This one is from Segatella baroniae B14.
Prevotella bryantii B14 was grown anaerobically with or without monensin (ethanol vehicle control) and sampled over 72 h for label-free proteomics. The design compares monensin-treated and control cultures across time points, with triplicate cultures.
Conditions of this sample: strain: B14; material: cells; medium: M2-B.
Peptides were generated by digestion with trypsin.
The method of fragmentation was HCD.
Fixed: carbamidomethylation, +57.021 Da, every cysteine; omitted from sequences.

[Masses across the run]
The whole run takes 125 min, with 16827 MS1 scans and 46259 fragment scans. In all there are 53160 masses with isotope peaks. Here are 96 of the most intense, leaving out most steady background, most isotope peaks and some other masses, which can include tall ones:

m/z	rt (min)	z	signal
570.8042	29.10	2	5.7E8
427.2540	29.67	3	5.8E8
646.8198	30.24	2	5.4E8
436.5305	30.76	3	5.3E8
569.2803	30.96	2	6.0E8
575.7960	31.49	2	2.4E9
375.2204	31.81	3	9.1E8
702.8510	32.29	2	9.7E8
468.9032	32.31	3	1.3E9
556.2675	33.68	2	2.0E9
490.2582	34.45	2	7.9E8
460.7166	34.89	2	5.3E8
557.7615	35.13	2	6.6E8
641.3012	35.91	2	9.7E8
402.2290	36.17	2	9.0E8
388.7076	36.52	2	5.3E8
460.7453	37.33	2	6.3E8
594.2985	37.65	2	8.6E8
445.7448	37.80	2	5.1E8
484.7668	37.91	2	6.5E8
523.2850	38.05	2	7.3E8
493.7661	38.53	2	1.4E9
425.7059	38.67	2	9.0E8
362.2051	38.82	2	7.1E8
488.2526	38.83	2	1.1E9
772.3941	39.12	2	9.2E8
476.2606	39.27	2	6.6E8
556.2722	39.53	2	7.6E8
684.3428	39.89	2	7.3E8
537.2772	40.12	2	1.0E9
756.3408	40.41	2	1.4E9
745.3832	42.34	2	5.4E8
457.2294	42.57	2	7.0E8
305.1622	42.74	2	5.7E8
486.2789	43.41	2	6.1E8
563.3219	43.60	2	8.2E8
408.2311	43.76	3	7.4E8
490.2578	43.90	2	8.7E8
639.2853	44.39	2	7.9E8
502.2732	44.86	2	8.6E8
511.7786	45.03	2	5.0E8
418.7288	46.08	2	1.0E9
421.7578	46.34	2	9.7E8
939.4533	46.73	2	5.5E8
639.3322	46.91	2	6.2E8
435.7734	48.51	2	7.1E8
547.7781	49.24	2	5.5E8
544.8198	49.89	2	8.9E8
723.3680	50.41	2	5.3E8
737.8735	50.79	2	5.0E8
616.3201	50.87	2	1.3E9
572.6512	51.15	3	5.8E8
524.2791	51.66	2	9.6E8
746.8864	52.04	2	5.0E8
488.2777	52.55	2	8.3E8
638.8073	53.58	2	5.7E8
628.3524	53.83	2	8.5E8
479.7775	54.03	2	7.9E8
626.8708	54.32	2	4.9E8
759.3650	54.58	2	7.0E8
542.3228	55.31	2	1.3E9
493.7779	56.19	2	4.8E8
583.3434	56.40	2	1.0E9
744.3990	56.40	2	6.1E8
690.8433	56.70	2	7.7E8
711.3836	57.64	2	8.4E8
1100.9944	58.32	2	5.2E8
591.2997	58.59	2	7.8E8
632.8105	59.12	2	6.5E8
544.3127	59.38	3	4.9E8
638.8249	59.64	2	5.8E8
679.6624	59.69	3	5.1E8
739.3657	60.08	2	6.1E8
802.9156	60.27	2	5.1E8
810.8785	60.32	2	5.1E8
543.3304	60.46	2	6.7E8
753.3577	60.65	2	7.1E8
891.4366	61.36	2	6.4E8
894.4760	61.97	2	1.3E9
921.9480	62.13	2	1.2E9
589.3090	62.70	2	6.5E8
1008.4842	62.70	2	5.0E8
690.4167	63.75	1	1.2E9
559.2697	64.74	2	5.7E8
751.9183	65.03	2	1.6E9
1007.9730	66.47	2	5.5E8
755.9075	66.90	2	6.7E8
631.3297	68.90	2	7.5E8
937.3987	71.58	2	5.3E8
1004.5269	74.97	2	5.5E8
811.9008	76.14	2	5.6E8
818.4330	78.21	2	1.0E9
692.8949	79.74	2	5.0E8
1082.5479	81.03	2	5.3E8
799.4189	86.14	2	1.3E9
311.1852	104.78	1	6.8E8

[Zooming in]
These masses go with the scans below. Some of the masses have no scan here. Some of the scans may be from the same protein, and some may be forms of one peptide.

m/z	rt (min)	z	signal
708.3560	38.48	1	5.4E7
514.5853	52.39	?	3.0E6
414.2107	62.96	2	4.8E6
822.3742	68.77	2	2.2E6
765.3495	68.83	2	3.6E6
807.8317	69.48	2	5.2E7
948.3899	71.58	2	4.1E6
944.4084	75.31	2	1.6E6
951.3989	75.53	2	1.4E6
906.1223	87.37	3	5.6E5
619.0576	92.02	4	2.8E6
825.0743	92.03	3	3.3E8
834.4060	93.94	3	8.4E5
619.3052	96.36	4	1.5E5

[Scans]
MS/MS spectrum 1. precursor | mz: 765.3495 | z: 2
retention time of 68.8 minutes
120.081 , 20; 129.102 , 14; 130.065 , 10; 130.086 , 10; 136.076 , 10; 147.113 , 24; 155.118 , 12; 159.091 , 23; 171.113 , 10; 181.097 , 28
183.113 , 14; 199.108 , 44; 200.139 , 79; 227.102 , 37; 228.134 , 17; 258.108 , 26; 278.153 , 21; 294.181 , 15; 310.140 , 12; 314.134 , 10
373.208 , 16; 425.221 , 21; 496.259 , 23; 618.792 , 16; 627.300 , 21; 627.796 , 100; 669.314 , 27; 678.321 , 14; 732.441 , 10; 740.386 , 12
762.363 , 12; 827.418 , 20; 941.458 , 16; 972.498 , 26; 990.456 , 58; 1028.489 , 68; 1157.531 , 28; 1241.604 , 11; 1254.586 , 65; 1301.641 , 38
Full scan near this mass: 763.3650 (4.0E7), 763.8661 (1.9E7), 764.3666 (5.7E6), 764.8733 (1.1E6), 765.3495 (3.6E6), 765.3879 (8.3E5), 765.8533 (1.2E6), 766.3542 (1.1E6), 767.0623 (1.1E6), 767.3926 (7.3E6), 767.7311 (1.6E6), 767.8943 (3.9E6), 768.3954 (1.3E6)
Likeliest peptide: SSTPESNSLMAFMK
Est. probability: 99%
Also possible: n/a
Source protein: Putative lipoprotein (PBR_0668, D8DZR1, Segatella baroniae)
Identified fragments: 120.081: F immonium, 129.102: y1-H2O, 130.086: y1-NH3, 147.113: y1, 171.113: internal TP-CO, 181.097: internal TP-H2O, 199.108: internal TP, 227.102: internal PE, 258.108: b3-H2O, 278.153: y2, 314.134: internal PES, 425.221: y3, 496.259: y4, 618.792: y11-H2O++, 627.300: y5, 627.796: y11++, 669.314: y12-H2O++, 678.321: y12++, 740.386: y6, 827.418: y7, 941.458: y8, 1028.489: y9, 1157.531: y10, 1254.586: y11

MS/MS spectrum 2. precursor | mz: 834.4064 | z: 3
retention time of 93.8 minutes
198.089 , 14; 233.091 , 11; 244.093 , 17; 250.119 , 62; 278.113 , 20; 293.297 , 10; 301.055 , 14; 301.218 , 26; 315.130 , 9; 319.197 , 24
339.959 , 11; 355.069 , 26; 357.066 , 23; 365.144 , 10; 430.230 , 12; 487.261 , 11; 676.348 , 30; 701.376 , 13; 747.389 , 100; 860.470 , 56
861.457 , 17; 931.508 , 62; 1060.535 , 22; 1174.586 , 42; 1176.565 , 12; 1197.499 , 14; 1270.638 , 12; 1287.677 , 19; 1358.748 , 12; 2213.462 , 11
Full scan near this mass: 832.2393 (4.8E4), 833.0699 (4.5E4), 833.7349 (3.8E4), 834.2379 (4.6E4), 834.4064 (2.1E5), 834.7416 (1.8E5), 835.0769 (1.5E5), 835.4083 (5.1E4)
Likeliest peptide: NYSGYETLNTALNEAIAS(fo)LETAK
Est. probability: 40%
Also possible: n/a
Source protein: Putative lipoprotein (PBR_0668, D8DZR1, Segatella baroniae), if the peptide is right
Identified fragments: 244.093: internal NE, 250.119: a2, 278.113: b2, 315.130: internal NEA, 319.197: y3, 365.144: b3, 430.230: y4-H2O, 676.348: y6, 747.389: y7, 860.470: y8, 931.508: y9, 1174.586: y11, 1197.499: b11-NH3, 1270.638: y12-NH3, 1287.677: y12

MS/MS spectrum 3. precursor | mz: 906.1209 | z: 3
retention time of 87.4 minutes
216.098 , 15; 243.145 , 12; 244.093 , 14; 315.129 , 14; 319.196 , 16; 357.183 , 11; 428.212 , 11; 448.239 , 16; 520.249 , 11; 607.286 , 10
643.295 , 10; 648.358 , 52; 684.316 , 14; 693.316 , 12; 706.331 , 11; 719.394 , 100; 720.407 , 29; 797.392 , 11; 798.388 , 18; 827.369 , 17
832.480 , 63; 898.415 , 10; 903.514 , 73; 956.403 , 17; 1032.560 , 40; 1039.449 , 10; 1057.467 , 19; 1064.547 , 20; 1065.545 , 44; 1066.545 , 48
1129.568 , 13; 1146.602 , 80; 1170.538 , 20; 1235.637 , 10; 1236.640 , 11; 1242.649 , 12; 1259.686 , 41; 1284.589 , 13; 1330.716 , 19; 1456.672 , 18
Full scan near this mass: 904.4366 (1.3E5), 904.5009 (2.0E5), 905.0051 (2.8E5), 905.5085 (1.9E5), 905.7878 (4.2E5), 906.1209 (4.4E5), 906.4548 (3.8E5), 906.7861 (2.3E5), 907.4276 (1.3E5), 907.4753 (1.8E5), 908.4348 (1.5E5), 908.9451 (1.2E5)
Likeliest peptide: NKNYSGYETLNTALNEAIASLETAK via the M+1 peak
Est. probability: 99%
Also possible: n/a
Source protein: Putative lipoprotein (PBR_0668, D8DZR1, Segatella baroniae)
Identified fragments: 216.098: internal NT, 243.145: b2, 244.093: internal NE, 315.129: internal NEA, 319.196: y3, 357.183: b3, 428.212: internal ALNE, 448.239: y4, 520.249: b4, 607.286: b5, 648.358: y6, 684.316: b12-H2O++, 693.316: b12++, 719.394: y7, 827.369: b7, 832.480: y8, 898.415: b16-NH3++, 903.514: y9, 956.403: b8, 1032.560: y10, 1039.449: b9-H2O, 1057.467: b9, 1129.568: y11-NH3, 1146.602: y11, 1170.538: b10, 1242.649: y12-NH3, 1259.686: y12, 1284.589: b11, 1330.716: y13, 1456.672: b13

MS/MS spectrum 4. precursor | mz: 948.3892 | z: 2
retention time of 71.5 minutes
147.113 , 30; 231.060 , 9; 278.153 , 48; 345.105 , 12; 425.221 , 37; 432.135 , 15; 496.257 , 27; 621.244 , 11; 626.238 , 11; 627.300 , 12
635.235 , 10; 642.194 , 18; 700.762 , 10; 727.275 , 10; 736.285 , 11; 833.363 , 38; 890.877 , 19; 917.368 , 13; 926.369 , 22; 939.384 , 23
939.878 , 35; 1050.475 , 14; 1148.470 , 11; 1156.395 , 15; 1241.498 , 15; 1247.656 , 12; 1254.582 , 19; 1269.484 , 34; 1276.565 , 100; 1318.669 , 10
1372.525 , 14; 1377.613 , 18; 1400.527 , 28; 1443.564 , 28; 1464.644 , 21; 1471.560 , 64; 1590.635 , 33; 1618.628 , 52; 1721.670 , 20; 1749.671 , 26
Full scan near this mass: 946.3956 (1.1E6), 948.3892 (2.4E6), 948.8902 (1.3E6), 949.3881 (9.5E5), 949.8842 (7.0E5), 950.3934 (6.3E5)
Relative to scan 1, the neutral mass is about 366.08 Da heavier. The peaks in common include scan 1's y1, y2, y3, y4 and y5.
Likeliest peptide: DDNSSTPESNSLMAFMK with a sodium ion in place of a proton (+21.982 Da) (unlocalised)
Est. probability: 90%
Also possible: n/a
Source protein: Putative lipoprotein (PBR_0668, D8DZR1, Segatella baroniae)
Identified fragments: 147.113: y1, 231.060: b2, 278.153: y2, 345.105: b3, 425.221: y3, 432.135: b4, 496.257: y4, 627.300: y5, 833.363: y15++, 890.877: y16++, 939.384: prec-H2O++, 939.878: prec-NH3++, 1156.395: b11, 1269.484: b12, 1276.565: y11, 1372.525: a13, 1377.613: y12, 1400.527: b13, 1443.564: a14, 1464.644: y13, 1471.560: b14, 1590.635: a15, 1618.628: b15, 1721.670: a16, 1749.671: b16

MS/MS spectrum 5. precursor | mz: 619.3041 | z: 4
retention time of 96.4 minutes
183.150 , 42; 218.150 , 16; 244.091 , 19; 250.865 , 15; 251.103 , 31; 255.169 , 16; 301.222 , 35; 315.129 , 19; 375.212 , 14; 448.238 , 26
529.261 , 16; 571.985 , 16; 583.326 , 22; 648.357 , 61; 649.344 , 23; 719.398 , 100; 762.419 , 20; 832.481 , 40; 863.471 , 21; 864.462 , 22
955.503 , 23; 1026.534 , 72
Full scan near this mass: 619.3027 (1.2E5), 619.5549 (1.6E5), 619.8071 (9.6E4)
Likeliest peptide: N(deam)YSGYETLNTALNEAIASLETAK
Est. probability: 25%
Also possible: NYSGYETLNTALN(deam)EAIASLETAK, 25%; NYSGYETLN(deam)TALNEAIASLETAK, 25%; NYSGYETLNTALNEAIASLETAK via the M+1 peak, 5%
A deamidated peptide is hard to tell from a heavier isotope of the unmodified one.
Source protein: Putative lipoprotein (PBR_0668, D8DZR1, Segatella baroniae)
Identified fragments for the leading candidate: 218.150: y2, 244.091: internal NE, 251.103: a2, 315.129: internal NEA, 448.238: y4, 648.357: y6, 719.398: y7, 832.481: y8, 1026.534: y19++

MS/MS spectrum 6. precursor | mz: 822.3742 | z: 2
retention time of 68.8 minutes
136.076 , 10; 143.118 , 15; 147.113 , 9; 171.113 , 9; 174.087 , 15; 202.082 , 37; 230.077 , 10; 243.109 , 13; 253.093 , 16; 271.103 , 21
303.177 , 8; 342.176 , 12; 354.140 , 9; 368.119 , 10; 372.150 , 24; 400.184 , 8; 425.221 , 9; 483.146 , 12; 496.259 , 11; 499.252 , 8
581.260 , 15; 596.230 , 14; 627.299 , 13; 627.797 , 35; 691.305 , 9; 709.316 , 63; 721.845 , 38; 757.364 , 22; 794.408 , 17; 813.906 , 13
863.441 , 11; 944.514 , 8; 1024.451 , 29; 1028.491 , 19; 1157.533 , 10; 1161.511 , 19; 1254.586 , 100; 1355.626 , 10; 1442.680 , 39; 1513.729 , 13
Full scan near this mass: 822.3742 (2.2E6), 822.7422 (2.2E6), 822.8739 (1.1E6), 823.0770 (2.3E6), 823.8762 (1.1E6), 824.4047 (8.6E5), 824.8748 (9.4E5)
Against scan 1, the neutral mass is about 114.05 Da heavier. The peaks in common include scan 1's y1, y3, y4, y5, y9, y10, y11 and y11++.
Likeliest peptide: NSSTPESNSLMAFMK
Est. probability: 99%
Also possible: n/a
Source protein: Putative lipoprotein (PBR_0668, D8DZR1, Segatella baroniae)
Identified fragments: 147.113: y1, 174.087: a2, 202.082: b2, 271.103: b3-H2O, 372.150: b4-H2O, 425.221: y3, 496.259: y4, 627.299: y5, 627.797: y11++, 1028.491: y9, 1157.533: y10, 1254.586: y11, 1355.626: y12

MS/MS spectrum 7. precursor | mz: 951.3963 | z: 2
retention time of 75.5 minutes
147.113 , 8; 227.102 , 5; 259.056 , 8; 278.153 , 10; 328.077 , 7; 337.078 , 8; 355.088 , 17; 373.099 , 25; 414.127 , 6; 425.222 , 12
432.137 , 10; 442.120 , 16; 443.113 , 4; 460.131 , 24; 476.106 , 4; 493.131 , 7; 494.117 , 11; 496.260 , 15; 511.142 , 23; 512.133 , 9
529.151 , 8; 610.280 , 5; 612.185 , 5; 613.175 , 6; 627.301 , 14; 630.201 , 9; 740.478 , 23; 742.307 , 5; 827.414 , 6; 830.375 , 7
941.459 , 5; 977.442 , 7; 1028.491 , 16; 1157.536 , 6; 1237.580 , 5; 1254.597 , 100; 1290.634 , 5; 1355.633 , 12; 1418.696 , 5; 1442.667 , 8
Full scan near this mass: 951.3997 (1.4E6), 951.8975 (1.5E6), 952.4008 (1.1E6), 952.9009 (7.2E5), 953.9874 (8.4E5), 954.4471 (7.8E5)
Against scan 4, the neutral mass is about 6.01 Da heavier. The peaks in common include scan 4's y1, y2, y3, y4 and y5.
Likeliest peptide: (fo)-DDNSSTPESNSLMAFMK
Est. probability: 80%
Also possible: n/a
Source protein: Putative lipoprotein (PBR_0668, D8DZR1, Segatella baroniae), if the peptide is right
Identified fragments: 147.113: y1, 227.102: internal PE, 259.056: b2, 278.153: y2, 355.088: b3-H2O, 373.099: b3, 425.222: y3, 432.137: a4, 442.120: b4-H2O, 460.131: b4, 496.260: y4, 529.151: b5-H2O, 627.301: y5, 630.201: b6-H2O, 827.414: y7, 941.459: y8, 1028.491: y9, 1157.536: y10, 1254.597: y11, 1355.633: y12, 1442.667: y13

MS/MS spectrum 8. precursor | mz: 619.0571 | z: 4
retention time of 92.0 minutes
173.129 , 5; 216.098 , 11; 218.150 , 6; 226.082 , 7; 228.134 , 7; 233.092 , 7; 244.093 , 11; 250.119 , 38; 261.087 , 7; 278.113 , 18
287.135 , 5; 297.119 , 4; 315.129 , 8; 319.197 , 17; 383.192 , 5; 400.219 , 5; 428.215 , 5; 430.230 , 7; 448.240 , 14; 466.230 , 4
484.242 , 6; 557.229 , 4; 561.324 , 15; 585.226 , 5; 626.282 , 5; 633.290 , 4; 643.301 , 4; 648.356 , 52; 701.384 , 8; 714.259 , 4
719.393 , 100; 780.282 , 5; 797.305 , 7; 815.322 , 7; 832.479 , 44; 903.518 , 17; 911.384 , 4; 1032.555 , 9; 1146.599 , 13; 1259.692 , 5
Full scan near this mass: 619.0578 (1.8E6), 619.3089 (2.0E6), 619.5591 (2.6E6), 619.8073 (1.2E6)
Likeliest peptide: NYSGYETLNTALNEAIASLETAK
Est. probability: 99%
Also possible: n/a
Source protein: Putative lipoprotein (PBR_0668, D8DZR1, Segatella baroniae)
Identified fragments: 216.098: internal NT, 218.150: y2, 226.082: internal NE-H2O, 228.134: internal LN, 244.093: internal NE, 250.119: a2, 261.087: b2-NH3, 278.113: b2, 287.135: internal NTA, 297.119: internal NEA-H2O, 315.129: internal NEA, 319.197: y3, 400.219: internal LNTA, 428.215: internal ALNE, 430.230: y4-H2O, 448.240: y4, 561.324: y5, 585.226: b5, 648.356: y6, 701.384: y7-H2O, 719.393: y7, 797.305: b7-H2O, 815.322: b7, 832.479: y8, 903.518: y9, 911.384: b8-NH3, 1032.555: y10, 1146.599: y11, 1259.692: y12

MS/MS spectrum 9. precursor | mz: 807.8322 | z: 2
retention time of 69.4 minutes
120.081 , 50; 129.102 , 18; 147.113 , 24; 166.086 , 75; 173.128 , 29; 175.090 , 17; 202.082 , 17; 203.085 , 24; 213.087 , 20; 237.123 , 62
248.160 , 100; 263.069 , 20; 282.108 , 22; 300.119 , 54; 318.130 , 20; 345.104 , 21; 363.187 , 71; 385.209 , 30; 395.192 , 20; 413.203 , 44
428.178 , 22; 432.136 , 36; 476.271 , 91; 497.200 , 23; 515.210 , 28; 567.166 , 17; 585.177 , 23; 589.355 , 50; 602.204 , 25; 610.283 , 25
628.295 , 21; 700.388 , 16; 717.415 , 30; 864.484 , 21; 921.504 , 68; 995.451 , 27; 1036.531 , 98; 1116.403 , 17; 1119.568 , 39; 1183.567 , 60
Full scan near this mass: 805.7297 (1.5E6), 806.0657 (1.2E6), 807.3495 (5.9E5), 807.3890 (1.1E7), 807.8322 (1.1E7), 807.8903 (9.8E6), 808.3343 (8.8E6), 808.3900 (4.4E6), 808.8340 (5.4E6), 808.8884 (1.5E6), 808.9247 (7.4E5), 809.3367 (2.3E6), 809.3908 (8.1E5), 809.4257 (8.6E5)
Compared with scan 4, the neutral mass is about 281.11 Da lighter. The peaks in common include that scan's b3 and b4. Moved by the same mass: that scan's y11 to 995.451 (y9 here).
Likeliest peptide: DDNSSTPESNSLMAF
Est. probability: 90%
Also possible: n/a
Source protein: Putative lipoprotein (PBR_0668, D8DZR1, Segatella baroniae)
Identified fragments: 120.081: F immonium, 166.086: y1, 237.123: y2, 345.104: b3, 428.178: internal PESN, 432.136: b4, 515.210: internal PESNS, 602.204: b6-H2O, 628.295: internal PESNSL, 995.451: y9, 1116.403: b11-H2O

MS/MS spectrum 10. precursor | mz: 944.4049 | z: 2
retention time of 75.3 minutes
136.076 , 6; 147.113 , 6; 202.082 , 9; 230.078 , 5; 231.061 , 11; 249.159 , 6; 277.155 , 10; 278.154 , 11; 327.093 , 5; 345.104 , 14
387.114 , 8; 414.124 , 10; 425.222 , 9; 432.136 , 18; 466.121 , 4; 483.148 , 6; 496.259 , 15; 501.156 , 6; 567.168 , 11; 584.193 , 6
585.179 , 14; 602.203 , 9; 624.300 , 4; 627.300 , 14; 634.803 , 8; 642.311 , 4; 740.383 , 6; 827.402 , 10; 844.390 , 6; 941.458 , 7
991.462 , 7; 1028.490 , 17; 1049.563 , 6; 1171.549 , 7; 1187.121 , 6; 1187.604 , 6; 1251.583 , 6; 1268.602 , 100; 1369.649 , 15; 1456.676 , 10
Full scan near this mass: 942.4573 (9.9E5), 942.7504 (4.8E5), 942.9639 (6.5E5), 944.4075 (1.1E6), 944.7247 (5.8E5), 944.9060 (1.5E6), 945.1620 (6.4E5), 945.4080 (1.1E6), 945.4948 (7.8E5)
Against scan 4, this peptide measures about 7.97 Da lighter. Recurring here: that scan's b2, b3, b4, y1, y2, y3, y4 and y5. Shifted by that mass: that scan's y11 to 1268.602, y12 to 1369.649, y13 to 1456.676.
Likeliest peptide: DDNSSTPE(me)SNSLMAFMK
Est. probability: 90%
Also possible: n/a
Source protein: Putative lipoprotein (PBR_0668, D8DZR1, Segatella baroniae)
Identified fragments: 147.113: y1, 202.082: internal NS, 230.078: internal DN, 231.061: b2, 278.154: y2, 327.093: b3-H2O, 345.104: b3, 414.124: b4-H2O, 425.222: y3, 432.136: b4, 496.259: y4, 501.156: b5-H2O, 602.203: b6-H2O, 627.300: y5, 634.803: y11++, 642.311: internal PE(me)SNSL, 740.383: y6, 941.458: y8, 1028.490: y9, 1171.549: y10, 1251.583: y11-NH3, 1268.602: y11, 1369.649: y12, 1456.676: y13

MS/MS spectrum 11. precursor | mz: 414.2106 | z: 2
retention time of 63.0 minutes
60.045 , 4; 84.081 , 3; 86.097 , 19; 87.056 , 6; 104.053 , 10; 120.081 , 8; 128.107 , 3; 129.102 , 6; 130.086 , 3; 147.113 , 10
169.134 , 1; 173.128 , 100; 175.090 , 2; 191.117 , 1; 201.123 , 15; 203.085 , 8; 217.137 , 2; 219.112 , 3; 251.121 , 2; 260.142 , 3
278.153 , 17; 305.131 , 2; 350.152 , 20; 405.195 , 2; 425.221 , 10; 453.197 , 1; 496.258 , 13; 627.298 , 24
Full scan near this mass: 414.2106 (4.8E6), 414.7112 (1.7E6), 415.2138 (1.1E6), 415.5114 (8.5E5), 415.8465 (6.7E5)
Against scan 1, this peptide measures about 702.28 Da lighter. Recurring here: scan 1's y1, y2, y3, y4 and y5.
Likeliest peptide: SLMAFMK
Est. probability: 99%
Also possible: n/a
Source protein: Putative lipoprotein (PBR_0668, D8DZR1, Segatella baroniae)
Identified fragments: 60.045: a1, 84.081: K-NH3 immonium, 86.097: L/I immonium, 104.053: M immonium, 120.081: F immonium, 129.102: y1-H2O, 130.086: y1-NH3, 147.113: y1, 173.128: a2, 175.090: internal MA-CO, 191.117: internal AF-CO, 201.123: b2, 203.085: internal MA, 219.112: internal AF, 260.142: y2-H2O, 278.153: y2, 350.152: internal MAF, 425.221: y3, 496.258: y4, 627.298: y5

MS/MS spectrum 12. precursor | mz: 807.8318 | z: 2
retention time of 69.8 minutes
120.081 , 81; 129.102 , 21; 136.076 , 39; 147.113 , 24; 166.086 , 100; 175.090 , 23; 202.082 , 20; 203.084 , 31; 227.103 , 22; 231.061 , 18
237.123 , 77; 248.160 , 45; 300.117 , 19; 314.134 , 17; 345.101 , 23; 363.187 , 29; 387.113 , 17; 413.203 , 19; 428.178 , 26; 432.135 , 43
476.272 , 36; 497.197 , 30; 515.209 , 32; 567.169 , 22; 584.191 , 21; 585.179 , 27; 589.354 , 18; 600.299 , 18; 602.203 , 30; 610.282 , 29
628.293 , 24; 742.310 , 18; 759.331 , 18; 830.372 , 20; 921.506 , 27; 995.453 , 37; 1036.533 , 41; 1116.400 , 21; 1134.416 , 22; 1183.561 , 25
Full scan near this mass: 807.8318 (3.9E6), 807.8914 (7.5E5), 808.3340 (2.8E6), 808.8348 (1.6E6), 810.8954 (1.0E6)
Same precursor as scan 9 and at about the same time. The peaks in common include scan 9's b3, b4, y1, y2 and y9.
Likeliest peptide: DDNSSTPESNSLMAF
Est. probability: 99%
Also possible: n/a
Source protein: Putative lipoprotein (PBR_0668, D8DZR1, Segatella baroniae)
Identified fragments: 120.081: F immonium, 166.086: y1, 231.061: b2, 237.123: y2, 314.134: internal PES, 345.101: b3, 428.178: internal PESN, 432.135: b4, 515.209: internal PESNS, 602.203: b6-H2O, 628.293: internal PESNSL, 995.453: y9, 1116.400: b11-H2O, 1134.416: b11

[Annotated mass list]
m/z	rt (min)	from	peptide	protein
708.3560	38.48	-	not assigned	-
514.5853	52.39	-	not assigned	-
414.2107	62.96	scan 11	SLMAFMK	Putative lipoprotein (D8DZR1)
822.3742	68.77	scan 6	NSSTPESNSLMAFMK	Putative lipoprotein (D8DZR1)
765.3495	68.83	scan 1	SSTPESNSLMAFMK	Putative lipoprotein (D8DZR1)
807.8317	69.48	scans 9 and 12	DDNSSTPESNSLMAF	Putative lipoprotein (D8DZR1)
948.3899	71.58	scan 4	DDNSSTPESNSLMAFMK plus a sodium ion in place of a proton (+21.982 Da), site not determined	Putative lipoprotein (D8DZR1)
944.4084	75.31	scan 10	DDNSSTPE(me)SNSLMAFMK	Putative lipoprotein (D8DZR1)
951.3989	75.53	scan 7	(fo)-DDNSSTPESNSLMAFMK (uncertain)	Putative lipoprotein (D8DZR1), if the peptide is right
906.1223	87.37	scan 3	NKNYSGYETLNTALNEAIASLETAK via the M+1 peak	Putative lipoprotein (D8DZR1)
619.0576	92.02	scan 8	NYSGYETLNTALNEAIASLETAK	Putative lipoprotein (D8DZR1)
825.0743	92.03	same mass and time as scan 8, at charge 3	NYSGYETLNTALNEAIASLETAK	Putative lipoprotein (D8DZR1)
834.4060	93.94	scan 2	NYSGYETLNTALNEAIAS(fo)LETAK (only a guess)	Putative lipoprotein (D8DZR1), if the peptide is right
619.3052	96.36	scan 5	N(deam)YSGYETLNTALNEAIASLETAK (uncertain)	Putative lipoprotein (D8DZR1)

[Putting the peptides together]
- Scans 1, 3, 4, 5, 6, 8, 9, 10, 11 and 12: 7 peptides of Putative lipoprotein (PBR_0668, D8DZR1, Segatella baroniae). These scans cover residues 351-392 of its 434 residues. Scans 2 and 7 may belong here too.